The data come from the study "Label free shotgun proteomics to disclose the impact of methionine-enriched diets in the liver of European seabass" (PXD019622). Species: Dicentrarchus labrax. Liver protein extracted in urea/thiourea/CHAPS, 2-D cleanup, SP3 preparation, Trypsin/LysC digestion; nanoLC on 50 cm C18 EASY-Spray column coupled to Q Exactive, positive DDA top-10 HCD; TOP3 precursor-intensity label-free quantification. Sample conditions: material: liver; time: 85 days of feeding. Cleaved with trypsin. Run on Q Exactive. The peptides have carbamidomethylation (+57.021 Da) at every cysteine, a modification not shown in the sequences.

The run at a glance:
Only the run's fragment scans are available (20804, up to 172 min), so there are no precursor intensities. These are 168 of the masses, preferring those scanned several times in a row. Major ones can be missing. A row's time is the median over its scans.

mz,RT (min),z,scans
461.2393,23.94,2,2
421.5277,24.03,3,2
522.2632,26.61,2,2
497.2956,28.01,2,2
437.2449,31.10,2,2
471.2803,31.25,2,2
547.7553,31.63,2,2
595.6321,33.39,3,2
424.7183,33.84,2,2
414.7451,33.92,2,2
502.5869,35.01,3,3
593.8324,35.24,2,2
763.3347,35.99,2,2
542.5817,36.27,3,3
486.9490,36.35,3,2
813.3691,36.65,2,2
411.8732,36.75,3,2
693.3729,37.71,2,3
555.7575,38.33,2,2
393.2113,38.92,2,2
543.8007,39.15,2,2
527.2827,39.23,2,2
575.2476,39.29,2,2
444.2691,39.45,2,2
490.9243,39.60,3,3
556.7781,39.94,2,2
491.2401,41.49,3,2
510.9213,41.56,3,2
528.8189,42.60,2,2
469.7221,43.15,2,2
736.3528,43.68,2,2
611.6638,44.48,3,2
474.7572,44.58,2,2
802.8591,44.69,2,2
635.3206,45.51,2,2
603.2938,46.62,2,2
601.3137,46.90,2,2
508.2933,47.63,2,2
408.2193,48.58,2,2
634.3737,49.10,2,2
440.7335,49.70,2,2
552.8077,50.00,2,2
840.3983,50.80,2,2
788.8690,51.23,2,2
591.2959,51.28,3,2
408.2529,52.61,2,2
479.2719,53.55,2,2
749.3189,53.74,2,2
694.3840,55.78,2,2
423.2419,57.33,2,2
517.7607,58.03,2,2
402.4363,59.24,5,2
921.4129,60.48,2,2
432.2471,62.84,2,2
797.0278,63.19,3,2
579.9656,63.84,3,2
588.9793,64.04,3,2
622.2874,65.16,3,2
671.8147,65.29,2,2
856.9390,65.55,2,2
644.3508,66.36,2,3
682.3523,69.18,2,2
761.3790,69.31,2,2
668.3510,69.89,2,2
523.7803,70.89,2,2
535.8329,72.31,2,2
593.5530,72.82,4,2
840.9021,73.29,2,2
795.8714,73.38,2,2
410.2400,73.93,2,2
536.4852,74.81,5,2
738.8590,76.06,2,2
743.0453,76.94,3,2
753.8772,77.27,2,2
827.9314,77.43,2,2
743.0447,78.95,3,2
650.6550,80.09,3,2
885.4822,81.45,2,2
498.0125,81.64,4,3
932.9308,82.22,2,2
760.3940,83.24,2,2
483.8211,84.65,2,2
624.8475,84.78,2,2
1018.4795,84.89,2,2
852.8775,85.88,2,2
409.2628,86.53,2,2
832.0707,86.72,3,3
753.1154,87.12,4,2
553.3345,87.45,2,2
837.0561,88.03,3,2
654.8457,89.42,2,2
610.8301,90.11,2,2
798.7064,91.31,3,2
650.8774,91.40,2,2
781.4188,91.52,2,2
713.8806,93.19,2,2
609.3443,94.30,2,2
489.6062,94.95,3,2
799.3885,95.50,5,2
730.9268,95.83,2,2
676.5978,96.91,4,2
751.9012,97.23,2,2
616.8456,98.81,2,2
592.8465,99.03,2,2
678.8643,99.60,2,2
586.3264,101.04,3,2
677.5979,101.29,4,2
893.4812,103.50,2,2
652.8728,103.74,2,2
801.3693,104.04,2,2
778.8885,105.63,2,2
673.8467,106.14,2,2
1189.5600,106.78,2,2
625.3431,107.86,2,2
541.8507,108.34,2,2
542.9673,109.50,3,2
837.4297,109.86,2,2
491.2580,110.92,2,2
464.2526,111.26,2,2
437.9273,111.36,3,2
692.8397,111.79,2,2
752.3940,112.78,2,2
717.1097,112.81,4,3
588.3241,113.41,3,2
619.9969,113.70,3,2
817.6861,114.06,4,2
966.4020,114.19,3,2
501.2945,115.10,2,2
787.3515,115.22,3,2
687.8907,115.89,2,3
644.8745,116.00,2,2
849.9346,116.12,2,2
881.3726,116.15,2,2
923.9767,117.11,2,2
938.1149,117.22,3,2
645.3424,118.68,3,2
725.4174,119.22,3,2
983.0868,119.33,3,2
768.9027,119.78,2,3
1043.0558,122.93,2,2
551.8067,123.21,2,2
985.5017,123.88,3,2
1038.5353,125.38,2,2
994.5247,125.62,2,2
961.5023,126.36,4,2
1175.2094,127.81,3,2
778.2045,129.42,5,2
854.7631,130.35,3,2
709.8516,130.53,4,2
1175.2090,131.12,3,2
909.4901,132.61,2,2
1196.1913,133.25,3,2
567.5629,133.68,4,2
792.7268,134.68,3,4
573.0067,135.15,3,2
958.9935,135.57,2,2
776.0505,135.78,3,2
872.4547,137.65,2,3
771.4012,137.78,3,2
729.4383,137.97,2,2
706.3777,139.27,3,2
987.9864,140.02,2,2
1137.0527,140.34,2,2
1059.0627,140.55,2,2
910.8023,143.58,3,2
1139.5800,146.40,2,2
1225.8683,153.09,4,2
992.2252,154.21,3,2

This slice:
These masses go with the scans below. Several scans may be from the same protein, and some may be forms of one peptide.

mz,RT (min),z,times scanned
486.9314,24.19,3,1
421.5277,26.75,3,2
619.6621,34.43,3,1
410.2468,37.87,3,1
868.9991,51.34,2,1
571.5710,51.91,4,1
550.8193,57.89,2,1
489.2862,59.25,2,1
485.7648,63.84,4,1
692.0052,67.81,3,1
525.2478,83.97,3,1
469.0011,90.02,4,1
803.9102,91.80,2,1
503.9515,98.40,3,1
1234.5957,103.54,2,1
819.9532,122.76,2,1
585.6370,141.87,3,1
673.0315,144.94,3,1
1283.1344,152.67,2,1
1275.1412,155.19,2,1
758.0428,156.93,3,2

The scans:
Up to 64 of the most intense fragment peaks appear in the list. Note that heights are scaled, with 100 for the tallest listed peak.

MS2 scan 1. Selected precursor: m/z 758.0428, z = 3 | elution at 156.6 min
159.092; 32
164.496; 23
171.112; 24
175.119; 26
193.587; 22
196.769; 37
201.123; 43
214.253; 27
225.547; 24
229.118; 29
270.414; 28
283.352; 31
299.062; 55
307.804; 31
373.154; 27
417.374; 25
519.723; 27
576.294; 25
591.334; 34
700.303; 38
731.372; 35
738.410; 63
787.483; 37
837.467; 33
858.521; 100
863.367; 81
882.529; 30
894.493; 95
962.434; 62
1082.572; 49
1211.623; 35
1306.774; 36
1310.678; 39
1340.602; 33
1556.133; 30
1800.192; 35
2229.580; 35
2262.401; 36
Possible identities:
- WGEAGAQYVVESTGVFTTIEK | secure
Source protein: Glyceraldehyde-3-phosphate dehydrogenase (A0A8C4DCF7)
Identified fragments: {"894.493": "y_8", "863.367": "b_8", "738.410": "y_6", "962.434": "b_9", "1082.572": "y_10", "1310.678": "y_12", "700.303": "b_7", "1211.623": "y_11", "591.334": "y_5", "837.467": "y_7", "159.092": "Imm-W", "373.154": "b_3"}

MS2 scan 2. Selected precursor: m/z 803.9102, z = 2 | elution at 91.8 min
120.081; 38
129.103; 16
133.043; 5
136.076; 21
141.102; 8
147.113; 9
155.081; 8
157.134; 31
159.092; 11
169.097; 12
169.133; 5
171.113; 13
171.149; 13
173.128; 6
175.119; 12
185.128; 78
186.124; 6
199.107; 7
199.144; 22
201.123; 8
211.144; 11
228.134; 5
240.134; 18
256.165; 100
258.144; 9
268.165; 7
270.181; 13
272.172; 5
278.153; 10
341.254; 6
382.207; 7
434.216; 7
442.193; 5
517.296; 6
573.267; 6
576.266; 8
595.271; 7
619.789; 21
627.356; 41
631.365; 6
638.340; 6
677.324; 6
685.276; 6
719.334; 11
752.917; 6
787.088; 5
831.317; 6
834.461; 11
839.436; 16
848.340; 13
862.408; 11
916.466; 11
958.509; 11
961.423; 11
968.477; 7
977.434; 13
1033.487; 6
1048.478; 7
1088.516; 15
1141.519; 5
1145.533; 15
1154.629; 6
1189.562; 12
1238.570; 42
Possible identities:
- ALALPGSAENEYIMK | probable
Source protein: Exportin-2 (A0A8C4HZ24)
Identified fragments: {"256.165": "b_3", "185.128": "b_2", "1238.570": "y_11", "157.134": "a_2", "619.789": "y_11 2+", "136.076": "Imm-Y", "129.103": "y_1-H2O", "278.153": "y_2", "147.113": "y_1", "268.165": "int(LPG)", "1141.519": "y_10", "442.193": "int(PGSAE)"}

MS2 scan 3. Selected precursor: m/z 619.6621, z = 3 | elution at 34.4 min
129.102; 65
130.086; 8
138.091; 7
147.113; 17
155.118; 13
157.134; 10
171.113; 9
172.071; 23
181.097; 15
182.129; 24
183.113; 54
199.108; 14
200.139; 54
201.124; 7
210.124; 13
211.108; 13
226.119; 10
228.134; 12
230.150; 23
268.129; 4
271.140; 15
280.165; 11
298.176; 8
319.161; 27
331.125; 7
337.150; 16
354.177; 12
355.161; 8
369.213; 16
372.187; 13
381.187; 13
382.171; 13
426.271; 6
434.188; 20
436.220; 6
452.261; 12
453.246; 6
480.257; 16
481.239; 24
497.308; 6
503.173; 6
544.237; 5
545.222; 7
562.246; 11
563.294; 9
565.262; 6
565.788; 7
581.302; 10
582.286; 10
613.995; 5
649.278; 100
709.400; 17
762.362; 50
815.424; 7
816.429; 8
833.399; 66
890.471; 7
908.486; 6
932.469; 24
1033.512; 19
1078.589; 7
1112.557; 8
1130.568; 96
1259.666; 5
Possible identities:
- QVGNVTKPTVAISQDGDK | secure
Source protein: Cellular retinoic acid-binding protein 1 (fabp7a, A0A8P4KRT7)
Identified fragments: {"649.278": "y_6", "1130.568": "y_11", "833.399": "y_8", "129.102": "y_1-H2O", "183.113": "int(VT-H2O)", "200.139": "a_2", "762.362": "y_7", "319.161": "y_3", "932.469": "y_9", "481.239": "b_5-NH3", "172.071": "int(GN)", "230.150": "int(TK)", "434.188": "y_4", "1033.512": "y_10", "709.400": "b_7-H2O", "147.113": "y_1", "480.257": "b_5-H2O", "369.213": "int(PTVA)", "181.097": "int(PT-H2O)", "271.140": "int(VGN)", "199.108": "int(PT)", "210.124": "b_2-H2O", "372.187": "int(GNVT)", "381.187": "b_4-H2O", "211.108": "b_2-NH3", "382.171": "b_4-NH3", "228.134": "b_2", "562.246": "y_5", "280.165": "int(PTV-H2O)", "582.286": "b_6-NH3", "581.302": "b_6-H2O", "171.113": "int(VA)", "130.086": "y_1-NH3", "1112.557": "y_11-H2O", "298.176": "int(PTV)", "201.124": "int(VT)", "815.424": "y_16 2+", "565.788": "y_11 2+", "331.125": "int(SQD)", "545.222": "y_5-NH3", "1078.589": "b_11-NH3", "426.271": "int(VTKP)", "908.486": "b_9-NH3", "544.237": "y_5-H2O", "268.129": "b_3-NH3"}

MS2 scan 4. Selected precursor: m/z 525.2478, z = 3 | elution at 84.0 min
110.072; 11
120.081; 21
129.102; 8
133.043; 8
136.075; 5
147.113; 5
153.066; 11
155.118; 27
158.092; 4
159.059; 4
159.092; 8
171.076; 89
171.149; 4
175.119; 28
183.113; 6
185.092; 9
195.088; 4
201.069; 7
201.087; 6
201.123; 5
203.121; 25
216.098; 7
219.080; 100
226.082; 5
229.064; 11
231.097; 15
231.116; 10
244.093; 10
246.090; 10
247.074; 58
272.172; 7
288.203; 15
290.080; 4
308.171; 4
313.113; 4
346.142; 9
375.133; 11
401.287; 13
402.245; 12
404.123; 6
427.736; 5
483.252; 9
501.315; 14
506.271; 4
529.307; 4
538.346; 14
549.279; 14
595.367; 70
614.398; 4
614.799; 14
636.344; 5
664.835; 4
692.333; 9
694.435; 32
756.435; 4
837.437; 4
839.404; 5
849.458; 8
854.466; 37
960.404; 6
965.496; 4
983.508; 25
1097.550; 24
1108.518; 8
Possible identities:
- DMVMNECVGHLLR | secure
Source protein: Glutathione synthetase (gss, A0A8C4F825)
Identified fragments: {"219.080": "a_2", "595.367": "y_5", "247.074": "b_2", "854.466": "y_7", "694.435": "y_6", "175.119": "y_1", "203.121": "int(MV-CO)", "983.508": "y_8", "1097.550": "y_9", "288.203": "y_2", "549.279": "y_9 2+", "614.799": "y_10 2+", "538.346": "y_4", "401.287": "y_3", "229.064": "b_2-H2O", "375.133": "int(MNE)", "110.072": "Imm-H", "246.090": "int(MN)", "231.116": "int(MV)", "244.093": "int(NE)", "483.252": "y_8-H2O 2+", "346.142": "b_3", "133.043": "Imm-C(cam)", "216.098": "int(NE-CO)", "404.123": "int(NEC)", "427.736": "y_7 2+", "226.082": "int(NE-H2O)", "290.080": "int(EC)", "965.496": "y_8-H2O", "837.437": "y_7-NH3", "195.088": "int(GH)", "308.171": "int(GHL)", "158.092": "y_1-NH3"}

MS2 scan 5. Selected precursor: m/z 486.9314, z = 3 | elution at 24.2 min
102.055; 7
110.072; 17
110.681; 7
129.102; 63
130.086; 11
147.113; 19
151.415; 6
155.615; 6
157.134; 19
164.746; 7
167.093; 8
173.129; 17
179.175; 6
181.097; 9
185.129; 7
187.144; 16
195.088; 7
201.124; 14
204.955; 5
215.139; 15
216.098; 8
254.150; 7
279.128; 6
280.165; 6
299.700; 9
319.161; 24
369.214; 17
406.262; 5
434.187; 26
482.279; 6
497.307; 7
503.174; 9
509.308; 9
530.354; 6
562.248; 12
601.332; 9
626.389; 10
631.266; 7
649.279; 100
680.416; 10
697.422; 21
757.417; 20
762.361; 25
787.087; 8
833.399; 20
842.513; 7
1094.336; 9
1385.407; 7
Relative to scan 3, the neutral mass is about 398.19 Da lighter. The peaks in common include that scan's y_1, y_3, y_4, y_5, y_6, y_7 and y_8.
Possible identities:
- VTKPTVAISQDGDK | secure
Source protein: Cellular retinoic acid-binding protein 1 (fabp7a, A0A8P4KRT7)
Identified fragments: {"649.279": "y_6", "129.102": "y_1-H2O", "434.187": "y_4", "762.361": "y_7", "319.161": "y_3", "697.422": "b_7", "833.399": "y_8", "147.113": "y_1", "157.134": "int(AI-CO)", "173.129": "a_2", "369.214": "int(PTVA)", "201.124": "b_2", "562.248": "y_5", "130.086": "y_1-NH3", "626.389": "b_6", "509.308": "b_5-H2O", "216.098": "int(SQ)", "631.266": "y_6-H2O", "185.129": "int(AI)"}

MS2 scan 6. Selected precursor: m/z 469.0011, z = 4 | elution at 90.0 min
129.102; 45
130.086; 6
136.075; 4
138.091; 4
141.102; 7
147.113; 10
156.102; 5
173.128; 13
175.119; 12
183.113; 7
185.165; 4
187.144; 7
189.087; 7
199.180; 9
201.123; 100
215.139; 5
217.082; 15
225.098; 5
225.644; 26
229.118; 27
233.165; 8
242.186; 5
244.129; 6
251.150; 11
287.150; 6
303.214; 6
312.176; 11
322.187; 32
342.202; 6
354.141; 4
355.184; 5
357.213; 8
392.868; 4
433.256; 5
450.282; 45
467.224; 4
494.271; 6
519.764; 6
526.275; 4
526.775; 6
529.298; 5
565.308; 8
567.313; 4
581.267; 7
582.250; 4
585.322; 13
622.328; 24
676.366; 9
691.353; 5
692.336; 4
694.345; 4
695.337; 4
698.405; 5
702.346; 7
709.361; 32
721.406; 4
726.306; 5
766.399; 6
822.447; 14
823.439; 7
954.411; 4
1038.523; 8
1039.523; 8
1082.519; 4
Possible identities:
- DLIKDLHSELSGDFRK | secure
Source protein: Annexin (anxa11a, A0A8C4GN54)
Identified fragments: {"201.123": "a_2", "129.102": "y_1-H2O", "450.282": "y_3", "709.361": "y_6", "229.118": "b_2", "225.644": "y_3 2+", "622.328": "y_5", "217.082": "int(SE)", "822.447": "y_7", "585.322": "b_5", "251.150": "int(LH)", "147.113": "y_1", "565.308": "y_4", "1039.523": "y_9 M+1", "357.213": "int(IKD)", "1038.523": "y_9", "702.346": "y_12 2+", "189.087": "int(SE-CO)", "519.764": "y_9 2+", "303.214": "y_2", "494.271": "int(KDLH)", "130.086": "y_1-NH3", "766.399": "y_13 2+", "244.129": "int(KD)", "342.202": "b_3", "691.353": "y_6-H2O", "355.184": "y_6 2+", "433.256": "y_3-NH3", "225.098": "int(HS)", "242.186": "int(IK)", "698.405": "b_6", "467.224": "int(LHSE)", "354.141": "int(HSE)", "692.336": "y_6-NH3", "526.275": "b_9 2+", "567.313": "b_5-H2O"}

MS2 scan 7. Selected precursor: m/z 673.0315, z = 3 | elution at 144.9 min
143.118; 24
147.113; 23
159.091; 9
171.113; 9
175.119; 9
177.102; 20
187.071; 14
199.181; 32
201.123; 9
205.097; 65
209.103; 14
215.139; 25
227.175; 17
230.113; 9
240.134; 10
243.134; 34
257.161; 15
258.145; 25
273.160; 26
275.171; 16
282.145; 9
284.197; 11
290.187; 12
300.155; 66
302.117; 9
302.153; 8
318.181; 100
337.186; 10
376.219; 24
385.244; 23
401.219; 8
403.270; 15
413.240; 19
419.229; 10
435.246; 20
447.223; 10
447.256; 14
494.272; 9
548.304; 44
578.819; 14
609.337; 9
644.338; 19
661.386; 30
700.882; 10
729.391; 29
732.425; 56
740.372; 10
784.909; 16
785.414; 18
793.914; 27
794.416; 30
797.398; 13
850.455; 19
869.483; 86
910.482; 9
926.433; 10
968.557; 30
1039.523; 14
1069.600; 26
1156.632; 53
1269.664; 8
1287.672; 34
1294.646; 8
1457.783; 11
Possible identities:
- FGIIEGLMSTVHAITATQK | secure
Source protein: Glyceraldehyde-3-phosphate dehydrogenase (A0A8C4DCF7)
Identified fragments: {"318.181": "b_3", "869.483": "y_8", "300.155": "int(IEG)", "205.097": "b_2", "732.425": "y_7", "1156.632": "y_11", "548.304": "y_5", "1287.672": "y_12", "243.134": "int(IE)", "199.181": "int(II-CO)", "661.386": "y_6", "794.416": "y_15 2+ M+1", "968.557": "y_9", "729.391": "y_14 2+", "793.914": "y_15 2+", "1069.600": "y_10", "215.139": "int(IT)", "258.145": "y_2-NH3", "376.219": "y_3", "143.118": "int(GI-CO)", "147.113": "y_1", "177.102": "a_2", "435.246": "y_8 2+", "644.338": "y_12 2+", "413.240": "int(GIIE)", "850.455": "y_16 2+", "785.414": "y_15-H2O 2+ M+1", "227.175": "int(II)", "784.909": "y_15-H2O 2+", "275.171": "y_2", "257.161": "y_2-H2O", "447.256": "y_4", "187.071": "int(EG)", "209.103": "int(HA)", "578.819": "y_11 2+", "290.187": "a_3", "284.197": "int(GII)", "1457.783": "y_14", "700.882": "y_13 2+", "230.113": "int(TQ)", "282.145": "int(IEG-H2O)", "171.113": "int(GI)", "201.123": "int(TV)", "1269.664": "y_12-H2O", "302.153": "int(GLM)"}

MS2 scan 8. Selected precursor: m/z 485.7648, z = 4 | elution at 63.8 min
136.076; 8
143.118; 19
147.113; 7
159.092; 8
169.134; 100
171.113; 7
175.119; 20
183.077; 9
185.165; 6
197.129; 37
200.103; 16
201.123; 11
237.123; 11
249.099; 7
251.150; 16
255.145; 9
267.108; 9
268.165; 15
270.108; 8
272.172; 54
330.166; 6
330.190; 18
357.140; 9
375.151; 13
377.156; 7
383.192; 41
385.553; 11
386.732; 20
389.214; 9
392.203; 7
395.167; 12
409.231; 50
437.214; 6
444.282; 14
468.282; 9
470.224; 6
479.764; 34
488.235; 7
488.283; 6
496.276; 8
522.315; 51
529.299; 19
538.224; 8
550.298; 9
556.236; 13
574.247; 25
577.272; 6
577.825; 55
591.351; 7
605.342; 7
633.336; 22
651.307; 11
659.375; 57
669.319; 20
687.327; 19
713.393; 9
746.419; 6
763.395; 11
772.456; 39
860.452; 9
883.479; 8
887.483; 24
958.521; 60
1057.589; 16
Possible identities:
- AQGTTDIVPVADIHIHPR | secure
Source protein: trypsin (cfi, A0A8C4H1E1)
Identified fragments: {"169.134": "int(VP-CO)", "958.521": "y_8", "659.375": "y_5", "577.825": "y_10 2+", "272.172": "y_2", "522.315": "y_4", "409.231": "y_3", "383.192": "int(PVAD)", "772.456": "y_6", "197.129": "int(VP)", "479.764": "y_8 2+", "574.247": "b_6", "887.483": "y_7", "633.336": "int(PVADIH)", "175.119": "y_1", "669.319": "b_7-H2O", "386.732": "y_6 2+", "687.327": "b_7", "529.299": "y_9 2+", "143.118": "int(VA-CO)", "330.190": "y_5 2+", "251.150": "int(IH)", "200.103": "b_2", "1057.589": "y_9", "268.165": "int(PVA)", "556.236": "b_6-H2O", "375.151": "int(GTTD)", "385.553": "y_10 3+", "255.145": "y_2-NH3", "183.077": "b_2-NH3", "496.276": "int(PVADI)", "392.203": "y_3-NH3", "171.113": "int(VA)", "437.214": "int(ADIH)", "330.166": "int(TDI)"}

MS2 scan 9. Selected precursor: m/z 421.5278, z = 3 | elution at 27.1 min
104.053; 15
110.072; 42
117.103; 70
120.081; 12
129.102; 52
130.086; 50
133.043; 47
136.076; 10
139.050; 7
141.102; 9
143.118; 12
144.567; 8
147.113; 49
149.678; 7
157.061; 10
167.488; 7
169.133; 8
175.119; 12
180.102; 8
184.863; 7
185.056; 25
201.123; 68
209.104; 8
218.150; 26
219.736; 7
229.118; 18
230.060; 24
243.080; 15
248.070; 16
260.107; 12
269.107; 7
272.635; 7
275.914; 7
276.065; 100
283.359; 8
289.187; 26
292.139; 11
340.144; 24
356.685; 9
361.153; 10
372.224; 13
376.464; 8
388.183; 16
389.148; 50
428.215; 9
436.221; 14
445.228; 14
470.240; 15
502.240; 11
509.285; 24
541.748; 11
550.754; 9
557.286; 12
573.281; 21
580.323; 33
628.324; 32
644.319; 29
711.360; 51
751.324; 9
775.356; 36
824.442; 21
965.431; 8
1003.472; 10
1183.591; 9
Possible identities:
- VCDLMAHM(ox)AAK | secure
Source protein: Glyceraldehyde-3-phosphate dehydrogenase (A0A8C4DCF7)
Identified fragments: {"201.123": "y_2-NH3", "129.102": "y_1-H2O", "711.360": "y_7-CH4SO", "130.086": "y_1-NH3", "389.148": "int(CDL)", "147.113": "y_1", "133.043": "Imm-C(cam)", "110.072": "Imm-H", "775.356": "y_7", "580.323": "y_6-CH4SO", "644.319": "y_6", "289.187": "y_3", "218.150": "y_2", "509.285": "y_5-CH4SO", "340.144": "int(MAH)", "824.442": "y_8-CH4SO", "573.281": "y_5", "388.183": "y_7 2+", "104.053": "Imm-M", "470.240": "y_9-CH4SO 2+", "436.221": "y_4", "372.224": "y_4-CH4SO", "260.107": "b_2", "502.240": "y_9 2+", "1003.472": "y_9"}

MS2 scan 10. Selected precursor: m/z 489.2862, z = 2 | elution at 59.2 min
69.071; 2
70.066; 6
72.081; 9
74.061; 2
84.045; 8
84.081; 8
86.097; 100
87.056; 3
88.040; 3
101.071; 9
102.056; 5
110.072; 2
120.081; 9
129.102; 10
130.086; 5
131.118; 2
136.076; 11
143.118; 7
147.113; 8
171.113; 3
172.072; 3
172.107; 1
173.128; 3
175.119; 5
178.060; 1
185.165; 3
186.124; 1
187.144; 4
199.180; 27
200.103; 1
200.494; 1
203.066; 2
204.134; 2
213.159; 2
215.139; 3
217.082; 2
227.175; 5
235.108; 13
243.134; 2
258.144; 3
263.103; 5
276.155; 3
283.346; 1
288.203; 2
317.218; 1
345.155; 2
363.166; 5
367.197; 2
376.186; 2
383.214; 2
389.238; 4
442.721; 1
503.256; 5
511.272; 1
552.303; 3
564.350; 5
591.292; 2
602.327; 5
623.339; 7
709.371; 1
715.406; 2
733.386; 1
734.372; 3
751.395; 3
Possible identities:
- LLQAYLEK | secure
Source protein: Exportin-2 (A0A8C4HZ24)
Identified fragments: {"86.097": "Imm-L/I", "199.180": "a_2", "235.108": "int(AY)", "136.076": "Imm-Y", "129.102": "y_1-H2O", "101.071": "Imm-Q", "84.081": "Imm-K-NH3", "84.045": "Imm-E-H2O", "147.113": "y_1", "623.339": "y_5", "102.056": "Imm-E", "227.175": "b_2", "130.086": "y_1-NH3", "363.166": "int(QAY)", "389.238": "y_3", "751.395": "y_6", "258.144": "y_2-H2O", "552.303": "y_4", "215.139": "int(LE-CO)", "734.372": "y_6-NH3", "276.155": "y_2", "243.134": "int(LE)", "367.197": "y_6-H2O 2+", "172.107": "int(QA-CO)", "733.386": "y_6-H2O", "200.103": "int(QA)"}

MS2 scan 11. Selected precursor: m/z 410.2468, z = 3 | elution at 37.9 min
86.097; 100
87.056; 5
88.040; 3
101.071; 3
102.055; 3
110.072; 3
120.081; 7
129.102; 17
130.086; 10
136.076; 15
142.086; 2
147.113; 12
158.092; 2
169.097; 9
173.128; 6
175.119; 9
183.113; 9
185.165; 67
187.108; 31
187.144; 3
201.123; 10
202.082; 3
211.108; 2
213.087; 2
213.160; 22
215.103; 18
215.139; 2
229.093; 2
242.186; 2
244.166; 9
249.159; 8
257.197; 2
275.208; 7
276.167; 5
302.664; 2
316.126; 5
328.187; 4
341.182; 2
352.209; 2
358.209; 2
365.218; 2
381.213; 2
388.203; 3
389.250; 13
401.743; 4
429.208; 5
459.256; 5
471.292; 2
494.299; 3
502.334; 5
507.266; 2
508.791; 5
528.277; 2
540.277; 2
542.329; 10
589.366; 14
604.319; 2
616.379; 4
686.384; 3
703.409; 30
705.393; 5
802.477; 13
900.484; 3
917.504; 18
Possible identities:
- VLVDVSNNLKK | secure
Source protein: STEAP family member 4 (LOC127366687, A0A8C4EMN5)
Identified fragments: {"86.097": "Imm-L/I", "185.165": "a_2", "187.108": "int(VS)", "703.409": "y_6", "213.160": "b_2", "215.103": "int(VD)", "917.504": "y_8", "129.102": "y_1-H2O", "802.477": "y_7", "147.113": "y_1", "130.086": "y_1-NH3", "169.097": "int(VS-H2O)", "275.208": "y_2", "87.056": "Imm-N", "459.256": "y_8 2+", "502.334": "y_4", "429.208": "int(SNNL)", "508.791": "y_9 2+", "316.126": "int(SNN)", "616.379": "y_5", "401.743": "y_7 2+", "328.187": "int(LVD)", "686.384": "y_6-NH3", "202.082": "int(SN)", "900.484": "y_8-NH3", "88.040": "Imm-D", "242.186": "int(LK)", "257.197": "y_2-H2O", "352.209": "y_6 2+", "229.093": "int(NN)"}

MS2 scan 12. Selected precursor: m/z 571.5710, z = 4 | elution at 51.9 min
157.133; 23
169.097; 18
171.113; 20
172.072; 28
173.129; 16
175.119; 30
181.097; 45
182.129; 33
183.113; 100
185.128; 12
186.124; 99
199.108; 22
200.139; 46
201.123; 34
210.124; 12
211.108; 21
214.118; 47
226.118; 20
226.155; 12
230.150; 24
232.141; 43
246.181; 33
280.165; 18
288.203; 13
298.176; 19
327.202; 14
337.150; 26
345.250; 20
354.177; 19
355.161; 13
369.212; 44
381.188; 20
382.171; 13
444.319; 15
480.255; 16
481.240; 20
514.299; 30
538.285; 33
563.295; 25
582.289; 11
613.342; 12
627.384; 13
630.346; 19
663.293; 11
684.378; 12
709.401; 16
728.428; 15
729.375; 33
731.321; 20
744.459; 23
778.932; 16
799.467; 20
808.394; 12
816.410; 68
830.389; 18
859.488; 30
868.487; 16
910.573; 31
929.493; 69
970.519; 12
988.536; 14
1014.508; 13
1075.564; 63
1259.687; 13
Compared with scan 3, the neutral mass is about 426.29 Da heavier. Shifted by that mass, divided by the ion's charge: that scan's y_5 to 988.536 (y_9 here), y_6 to 1075.564 (y_10 here), y_8 to 1259.687 (y_12 here), y_11 2+ to 778.932 (y_15 2+ here).
Possible identities:
- QVGNVTKPTVAISQ(deam)DGDKVVVK | probable
Source protein: Cellular retinoic acid-binding protein 1 (fabp7a, A0A8P4KRT7)
Identified fragments: {"1075.564": "y_10", "200.139": "a_2", "369.212": "int(PTVA)", "538.285": "y_10 2+", "246.181": "y_2", "859.488": "y_8", "744.459": "y_7", "211.108": "b_2-NH3", "481.240": "b_5-NH3", "381.188": "b_4-H2O", "345.250": "y_3", "630.346": "y_12 2+", "298.176": "int(PTV)", "280.165": "int(PTV-H2O)", "480.255": "b_5-H2O", "173.129": "y_3 2+", "778.932": "y_15 2+", "709.401": "b_7-H2O", "444.319": "y_4", "988.536": "y_9", "327.202": "int(TKP)", "1259.687": "y_12", "382.171": "b_4-NH3", "210.124": "b_2-H2O", "970.519": "y_9-H2O", "582.289": "b_6-NH3"}

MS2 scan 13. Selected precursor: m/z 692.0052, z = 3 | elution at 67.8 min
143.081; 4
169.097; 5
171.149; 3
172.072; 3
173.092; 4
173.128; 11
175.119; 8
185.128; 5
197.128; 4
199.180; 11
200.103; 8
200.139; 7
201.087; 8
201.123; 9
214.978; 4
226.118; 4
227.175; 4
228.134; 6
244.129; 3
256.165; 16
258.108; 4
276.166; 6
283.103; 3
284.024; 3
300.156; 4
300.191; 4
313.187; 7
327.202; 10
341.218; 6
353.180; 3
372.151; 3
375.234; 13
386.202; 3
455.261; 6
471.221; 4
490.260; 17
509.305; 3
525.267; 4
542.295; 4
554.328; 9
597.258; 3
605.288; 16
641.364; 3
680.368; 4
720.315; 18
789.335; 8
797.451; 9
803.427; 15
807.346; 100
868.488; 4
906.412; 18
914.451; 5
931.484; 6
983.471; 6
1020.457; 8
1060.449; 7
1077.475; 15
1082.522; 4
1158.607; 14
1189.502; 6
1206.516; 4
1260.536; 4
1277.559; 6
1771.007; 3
Possible identities:
- AAIAQVSGVAEGNVSDDDVTR | secure
Source protein: Ubiquinol-cytochrome c reductase core protein 2a (LOC127356605, A0A8C4GW69)
Identified fragments: {"807.346": "y_7", "720.315": "y_6", "906.412": "y_8", "490.260": "y_4", "605.288": "y_5", "256.165": "b_3", "1077.475": "y_10", "375.234": "y_3", "173.128": "int(VT-CO)", "327.202": "b_4", "797.451": "b_9", "201.123": "int(VT)", "554.328": "b_6", "789.335": "y_7-H2O", "201.087": "int(AE)", "1020.457": "y_9", "200.103": "int(AQ)", "175.119": "y_1", "200.139": "int(QV-CO)", "1060.449": "y_10-NH3", "313.187": "int(IAQ)", "455.261": "b_5", "1277.559": "y_12", "228.134": "int(QV)", "1189.502": "y_11-NH3", "276.166": "y_2", "185.128": "int(AI)", "1206.516": "y_11", "143.081": "b_2", "173.092": "int(AE-CO)", "226.118": "int(VSG-H2O)", "258.108": "int(AEG)", "680.368": "b_8-H2O", "300.156": "int(VAE)", "1260.536": "y_12-NH3", "868.488": "b_10", "372.151": "int(AEGN)", "386.202": "int(AQVS)", "641.364": "b_7", "244.129": "int(VSG)", "172.072": "int(GN)"}

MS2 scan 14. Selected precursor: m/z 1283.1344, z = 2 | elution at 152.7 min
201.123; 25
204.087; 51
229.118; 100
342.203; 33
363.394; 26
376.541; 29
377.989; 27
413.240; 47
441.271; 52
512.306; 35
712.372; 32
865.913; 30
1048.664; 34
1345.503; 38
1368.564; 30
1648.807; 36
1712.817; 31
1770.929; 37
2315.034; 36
Possible identities:
- VEIVAINDPFIDLEYM(ox)VYMFK | outside chance
- VEIVAINDPFIDLEYMVYM(ox)FK | outside chance
The fragments leave the site open.
Source protein: Glyceraldehyde-3-phosphate dehydrogenase (A0A8C4DCF7), if the peptide is right
Identified fragments for the leading candidate: {"229.118": "b_2", "441.271": "b_4", "413.240": "int(EIVA)", "512.306": "b_5", "342.203": "b_3", "201.123": "a_2"}

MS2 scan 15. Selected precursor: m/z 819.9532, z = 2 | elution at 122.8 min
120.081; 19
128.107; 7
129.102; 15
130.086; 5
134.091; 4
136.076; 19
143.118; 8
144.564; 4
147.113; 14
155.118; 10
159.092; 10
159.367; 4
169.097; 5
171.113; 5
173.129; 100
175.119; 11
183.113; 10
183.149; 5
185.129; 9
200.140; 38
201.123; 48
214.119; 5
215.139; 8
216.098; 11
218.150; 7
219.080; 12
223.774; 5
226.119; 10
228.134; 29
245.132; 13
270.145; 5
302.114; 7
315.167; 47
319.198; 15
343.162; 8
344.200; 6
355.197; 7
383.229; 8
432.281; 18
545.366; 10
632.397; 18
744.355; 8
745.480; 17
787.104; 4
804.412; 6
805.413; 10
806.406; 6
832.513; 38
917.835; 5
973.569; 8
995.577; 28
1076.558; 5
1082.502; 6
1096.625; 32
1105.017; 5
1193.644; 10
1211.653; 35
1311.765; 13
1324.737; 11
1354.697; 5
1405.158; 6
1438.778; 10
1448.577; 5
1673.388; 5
Possible identities:
- TVNLDTYSLSLLTAK | secure
Source protein: Drebrin (si:dkey-40c11.2, A0A8P4FXH0)
Identified fragments: {"173.129": "a_2", "201.123": "b_2", "315.167": "b_3", "832.513": "y_8", "200.140": "y_2-H2O", "1211.653": "y_11", "1096.625": "y_10", "228.134": "int(NL)", "995.577": "y_9", "136.076": "Imm-Y", "432.281": "y_4", "632.397": "y_6", "745.480": "y_7", "319.198": "y_3", "129.102": "y_1-H2O", "147.113": "y_1", "1324.737": "y_12", "1193.644": "y_11-H2O", "183.113": "b_2-H2O", "1438.778": "y_13", "545.366": "y_5", "215.139": "int(LT)", "343.162": "int(NLD)", "218.150": "y_2", "214.119": "int(VN)", "130.086": "y_1-NH3"}

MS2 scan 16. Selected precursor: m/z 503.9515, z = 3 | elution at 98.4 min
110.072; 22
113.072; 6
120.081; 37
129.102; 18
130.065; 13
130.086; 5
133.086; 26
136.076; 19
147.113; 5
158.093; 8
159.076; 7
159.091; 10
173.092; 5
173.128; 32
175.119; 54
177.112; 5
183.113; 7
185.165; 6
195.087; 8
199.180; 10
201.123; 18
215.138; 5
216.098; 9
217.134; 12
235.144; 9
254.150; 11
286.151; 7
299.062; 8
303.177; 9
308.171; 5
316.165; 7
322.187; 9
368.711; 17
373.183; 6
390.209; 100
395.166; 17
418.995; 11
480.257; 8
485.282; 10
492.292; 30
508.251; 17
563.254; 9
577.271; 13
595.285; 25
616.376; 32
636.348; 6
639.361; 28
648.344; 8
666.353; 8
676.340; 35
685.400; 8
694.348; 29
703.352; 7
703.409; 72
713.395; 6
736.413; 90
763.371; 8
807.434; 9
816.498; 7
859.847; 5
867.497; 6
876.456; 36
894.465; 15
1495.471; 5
Possible identities:
- AEGHLSVLSLLSQR | secure
Source protein: Solute carrier family 2, facilitated glucose transporter member 5 (slc2a1a, A0A8P4GD16)
Identified fragments: {"390.209": "y_3", "703.409": "y_6", "175.119": "y_1", "876.456": "b_9-H2O", "676.340": "b_7-H2O", "616.376": "y_5", "173.128": "int(LS-CO)", "694.348": "b_7", "595.285": "b_6", "110.072": "Imm-H", "201.123": "int(LS)", "395.166": "b_4", "508.251": "b_5", "894.465": "b_9", "577.271": "b_6-H2O", "485.282": "y_4-H2O", "216.098": "int(SQ)", "807.434": "b_8", "303.177": "y_2", "666.353": "a_7", "158.093": "y_1-NH3", "480.257": "a_5", "195.087": "int(GH)", "685.400": "y_6-H2O", "286.151": "y_2-NH3", "816.498": "y_7", "183.113": "int(LS-H2O)", "373.183": "y_3-NH3", "308.171": "int(GHL)", "173.092": "a_2"}

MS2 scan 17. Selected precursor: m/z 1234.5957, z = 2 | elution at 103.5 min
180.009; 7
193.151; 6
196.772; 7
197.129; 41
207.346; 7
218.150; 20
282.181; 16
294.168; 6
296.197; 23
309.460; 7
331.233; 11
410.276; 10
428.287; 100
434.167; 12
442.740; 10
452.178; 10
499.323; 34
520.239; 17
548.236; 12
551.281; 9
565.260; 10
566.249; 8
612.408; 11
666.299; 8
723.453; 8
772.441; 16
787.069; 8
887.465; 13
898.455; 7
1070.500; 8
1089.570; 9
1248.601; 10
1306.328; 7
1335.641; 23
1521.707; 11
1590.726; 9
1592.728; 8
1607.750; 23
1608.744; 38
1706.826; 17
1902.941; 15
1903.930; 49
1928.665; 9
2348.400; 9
Possible identities:
- YSNSLPVVSN(deam)ASCTTNCLAPLAK | uncertain
- YSNSLPVVSNASCTTN(deam)CLAPLAK | uncertain
The fragments leave the site open.
Source protein: Glyceraldehyde-3-phosphate dehydrogenase (A0A8C4DCF7), if the peptide is right
Identified fragments for the leading candidate: {"428.287": "y_4", "1903.930": "y_18", "197.129": "int(PV)", "1608.744": "y_15", "499.323": "y_5", "296.197": "int(PVV)", "1335.641": "y_12", "218.150": "y_2", "282.181": "int(LAP)", "772.441": "y_7", "434.167": "b_4-H2O", "548.236": "b_5-NH3", "612.408": "y_6", "331.233": "y_3", "1521.707": "y_14", "565.260": "b_5", "1248.601": "y_11", "452.178": "b_4", "410.276": "y_4-H2O", "1590.726": "y_15-H2O"}

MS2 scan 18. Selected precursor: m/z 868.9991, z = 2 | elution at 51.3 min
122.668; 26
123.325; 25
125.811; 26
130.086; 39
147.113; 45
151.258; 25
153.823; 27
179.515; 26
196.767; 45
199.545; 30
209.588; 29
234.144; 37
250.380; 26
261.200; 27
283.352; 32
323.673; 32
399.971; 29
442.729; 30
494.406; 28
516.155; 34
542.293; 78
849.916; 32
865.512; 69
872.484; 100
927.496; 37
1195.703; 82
Possible identities:
- KPSSAAPLLPQSVQVSK | probable
Source protein: Ubiquinol-cytochrome c reductase core protein 2a (LOC127356605, A0A8C4GW69)
Identified fragments: {"872.484": "y_8", "1195.703": "y_11", "542.293": "b_6", "865.512": "b_9", "147.113": "y_1", "130.086": "y_1-NH3", "234.144": "y_2"}

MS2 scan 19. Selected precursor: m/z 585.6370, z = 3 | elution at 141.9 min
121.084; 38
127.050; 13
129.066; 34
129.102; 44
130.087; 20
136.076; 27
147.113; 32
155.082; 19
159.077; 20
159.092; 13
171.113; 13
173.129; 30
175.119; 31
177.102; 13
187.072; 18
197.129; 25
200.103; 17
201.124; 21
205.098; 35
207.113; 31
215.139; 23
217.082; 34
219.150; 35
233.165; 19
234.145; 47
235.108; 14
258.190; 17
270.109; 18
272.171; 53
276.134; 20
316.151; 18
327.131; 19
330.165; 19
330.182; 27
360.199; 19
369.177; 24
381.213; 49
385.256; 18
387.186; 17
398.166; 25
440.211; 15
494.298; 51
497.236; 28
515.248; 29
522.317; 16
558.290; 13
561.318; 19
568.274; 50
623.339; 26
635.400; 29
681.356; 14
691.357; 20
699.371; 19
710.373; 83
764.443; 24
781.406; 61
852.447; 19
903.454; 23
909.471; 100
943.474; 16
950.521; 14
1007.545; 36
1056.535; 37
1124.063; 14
Possible identities:
- AGASEVAIFGAASELFSK | secure
Source protein: hydroxymethylglutaryl-CoA lyase (hmgcl, A0A8C4DDR1)
Identified fragments: {"909.471": "y_9", "710.373": "y_6", "781.406": "y_7", "494.298": "y_4", "568.274": "b_7-H2O", "381.213": "y_3", "234.145": "y_2", "129.102": "y_1-H2O", "1056.535": "y_10", "205.098": "int(FG)", "129.066": "b_2", "217.082": "int(SE)", "147.113": "y_1", "207.113": "int(FS-CO)", "515.248": "b_6", "497.236": "b_6-H2O", "623.339": "y_5", "398.166": "b_5-H2O", "903.454": "b_10", "159.077": "int(AS)", "276.134": "int(FGA)", "130.087": "y_1-NH3", "699.371": "b_8", "330.165": "int(SEL)", "852.447": "y_8", "316.151": "int(SEV)", "200.103": "b_3", "387.186": "int(ASEV)", "235.108": "int(FS)", "681.356": "b_8-H2O", "171.113": "int(VA)", "177.102": "int(FG-CO)"}

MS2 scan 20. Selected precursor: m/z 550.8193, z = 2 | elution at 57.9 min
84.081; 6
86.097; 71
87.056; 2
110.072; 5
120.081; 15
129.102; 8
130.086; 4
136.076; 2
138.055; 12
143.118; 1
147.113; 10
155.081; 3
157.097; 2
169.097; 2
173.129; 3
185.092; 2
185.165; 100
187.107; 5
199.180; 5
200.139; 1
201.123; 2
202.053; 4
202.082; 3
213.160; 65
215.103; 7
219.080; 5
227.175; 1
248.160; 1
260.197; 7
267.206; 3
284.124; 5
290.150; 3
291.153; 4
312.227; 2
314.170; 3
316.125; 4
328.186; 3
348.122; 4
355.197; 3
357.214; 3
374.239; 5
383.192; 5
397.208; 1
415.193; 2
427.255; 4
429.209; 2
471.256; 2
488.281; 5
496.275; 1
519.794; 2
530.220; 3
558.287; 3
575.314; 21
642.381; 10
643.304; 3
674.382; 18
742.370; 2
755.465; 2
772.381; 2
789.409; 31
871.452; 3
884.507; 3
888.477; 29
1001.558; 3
Compared with scan 11, this peptide measures about 128.09 Da lighter. Shared peaks include that scan's b_2 and y_1. Moved by the same mass: that scan's y_4 to 374.239 (y_3 here), y_5 to 488.281 (y_4 here), y_6 to 575.314 (y_5 here), y_7 to 674.382 (y_6 here), y_8 to 789.409 (y_7 here).
Possible identities:
- VLVDVSNNLK | secure
Source protein: STEAP family member 4 (LOC127366687, A0A8C4EMN5)
Identified fragments: {"185.165": "a_2", "86.097": "Imm-L/I", "213.160": "b_2", "789.409": "y_7", "888.477": "y_8", "575.314": "y_5", "674.382": "y_6", "147.113": "y_1", "129.102": "y_1-H2O", "215.103": "int(VD)", "260.197": "y_2", "84.081": "Imm-K-NH3", "374.239": "y_3", "488.281": "y_4", "187.107": "int(VS)", "130.086": "y_1-NH3", "316.125": "int(SNN)", "427.255": "b_4", "328.186": "int(LVD)", "314.170": "int(VDV)", "871.452": "y_8-NH3", "1001.558": "y_9", "202.082": "int(SN)", "558.287": "y_5-NH3", "357.214": "y_3-NH3", "87.056": "Imm-N", "429.209": "int(SNNL)", "772.381": "y_7-NH3", "471.256": "y_4-NH3", "415.193": "int(VSNN)", "312.227": "b_3", "169.097": "int(VS-H2O)"}
Likely co-fragmented peptide: AM(ox)ELPADVIK/2 at m/z 551.79, with b_2 219.080, b_3 348.122, y_6 642.381, y_7 755.465, y_8 884.507

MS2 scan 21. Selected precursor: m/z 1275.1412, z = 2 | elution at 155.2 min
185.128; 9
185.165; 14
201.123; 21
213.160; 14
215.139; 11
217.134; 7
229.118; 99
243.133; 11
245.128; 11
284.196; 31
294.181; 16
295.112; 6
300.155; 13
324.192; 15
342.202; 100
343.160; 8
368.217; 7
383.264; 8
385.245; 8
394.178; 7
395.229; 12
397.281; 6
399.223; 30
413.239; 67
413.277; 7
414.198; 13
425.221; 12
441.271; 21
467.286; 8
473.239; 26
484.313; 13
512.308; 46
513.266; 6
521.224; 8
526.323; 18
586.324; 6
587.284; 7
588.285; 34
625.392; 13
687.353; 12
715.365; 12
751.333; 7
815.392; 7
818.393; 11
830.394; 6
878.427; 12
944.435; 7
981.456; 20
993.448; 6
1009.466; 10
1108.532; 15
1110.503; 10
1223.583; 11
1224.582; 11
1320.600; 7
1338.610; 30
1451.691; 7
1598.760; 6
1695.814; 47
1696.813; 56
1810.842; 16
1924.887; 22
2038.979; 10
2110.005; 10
Possible identities:
- VEIVAINDPFIDLEYMVYMFK | secure
Source protein: Glyceraldehyde-3-phosphate dehydrogenase (A0A8C4DCF7)
Identified fragments: {"342.202": "b_3", "229.118": "b_2", "413.239": "int(EIVA)", "1696.813": "y_13 M+1", "1695.814": "y_13", "512.308": "b_5", "588.285": "y_4", "284.196": "int(IVA)", "1338.610": "y_10", "473.239": "int(DPFI)", "1924.887": "y_15", "441.271": "b_4", "201.123": "a_2", "981.456": "y_7", "294.181": "y_2", "1810.842": "y_14", "324.192": "b_3-H2O", "185.165": "int(IV-CO)", "213.160": "int(IV)", "484.313": "a_5", "414.198": "int(AIND)", "625.392": "b_6", "687.353": "y_5", "715.365": "int(PFIDLE)", "425.221": "y_3", "1224.582": "y_9 M+1", "1223.583": "y_9", "818.393": "y_6", "243.133": "int(EI)", "215.139": "int(EI-CO)", "245.128": "int(PF)", "1110.503": "y_8", "185.128": "int(AI)", "343.160": "int(IND)", "521.224": "int(DLEY)", "217.134": "int(PF-CO)", "1451.691": "y_11", "413.277": "a_4", "1320.600": "y_10-H2O", "394.178": "int(YMV)", "586.324": "int(PFIDL)", "397.281": "int(IVAI)", "295.112": "int(YM)", "1598.760": "y_12"}

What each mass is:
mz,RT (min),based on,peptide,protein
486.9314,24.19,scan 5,VTKPTVAISQDGDK,fabp7a
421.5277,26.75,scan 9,VCDLMAHM(ox)AAK,Glyceraldehyde-3-phosphate dehydrogenase (A0A8C4DCF7)
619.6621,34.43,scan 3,QVGNVTKPTVAISQDGDK,fabp7a
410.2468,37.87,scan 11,VLVDVSNNLKK,STEAP family member 4 (A0A8C4EMN5)
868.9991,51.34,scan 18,KPSSAAPLLPQSVQVSK,Ubiquinol-cytochrome c reductase core protein 2a (A0A8C4GW69)
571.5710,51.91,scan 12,QVGNVTKPTVAISQ(deam)DGDKVVVK,fabp7a
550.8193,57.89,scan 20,VLVDVSNNLK,STEAP family member 4 (A0A8C4EMN5)
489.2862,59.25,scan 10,LLQAYLEK,Exportin-2 (A0A8C4HZ24)
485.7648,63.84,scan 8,AQGTTDIVPVADIHIHPR,cfi
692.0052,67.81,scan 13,AAIAQVSGVAEGNVSDDDVTR,Ubiquinol-cytochrome c reductase core protein 2a (A0A8C4GW69)
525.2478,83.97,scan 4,DMVMNECVGHLLR,gss
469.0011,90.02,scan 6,DLIKDLHSELSGDFRK,anxa11a
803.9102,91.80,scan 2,ALALPGSAENEYIMK,Exportin-2 (A0A8C4HZ24)
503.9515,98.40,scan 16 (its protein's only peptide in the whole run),AEGHLSVLSLLSQR,slc2a1a (rests on one peptide)
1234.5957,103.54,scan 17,YSNSLPVVSN(deam)ASCTTNCLAPLAK (only a guess),"Glyceraldehyde-3-phosphate dehydrogenase (A0A8C4DCF7), if the peptide is right"
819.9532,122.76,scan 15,TVNLDTYSLSLLTAK,si:dkey-40c11.2
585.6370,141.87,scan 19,AGASEVAIFGAASELFSK,hmgcl
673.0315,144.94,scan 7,FGIIEGLMSTVHAITATQK,Glyceraldehyde-3-phosphate dehydrogenase (A0A8C4DCF7)
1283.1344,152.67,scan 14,VEIVAINDPFIDLEYM(ox)VYMFK (only a guess),"Glyceraldehyde-3-phosphate dehydrogenase (A0A8C4DCF7), if the peptide is right"
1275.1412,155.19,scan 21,VEIVAINDPFIDLEYMVYMFK,Glyceraldehyde-3-phosphate dehydrogenase (A0A8C4DCF7)
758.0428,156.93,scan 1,WGEAGAQYVVESTGVFTTIEK,Glyceraldehyde-3-phosphate dehydrogenase (A0A8C4DCF7)

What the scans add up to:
- Scans 1, 7, 9 and 21: 4 peptides of Glyceraldehyde-3-phosphate dehydrogenase (A0A8C4DCF7). These scans cover residues 57-77, 116-136, 197-215 and 353-363 of its 364 residues. Scans 14 and 17 may belong here too.
- Scans 2 and 10: 2 peptides of Exportin-2 (A0A8C4HZ24). These scans cover residues 504-518 and 651-658 of its 915 residues.
- Scans 3, 5 and 12: 3 peptides of Cellular retinoic acid-binding protein 1 (fabp7a, A0A8P4KRT7). These scans cover residues 32-53 of its 132 residues.
- Scans 11 and 20: 2 peptides of STEAP family member 4 (LOC127366687, A0A8C4EMN5). These scans cover residues 104-114 of its 504 residues.
- Scans 13 and 18: 2 peptides of Ubiquinol-cytochrome c reductase core protein 2a (LOC127356605, A0A8C4GW69). These scans cover residues 32-48 and 359-379 of its 473 residues.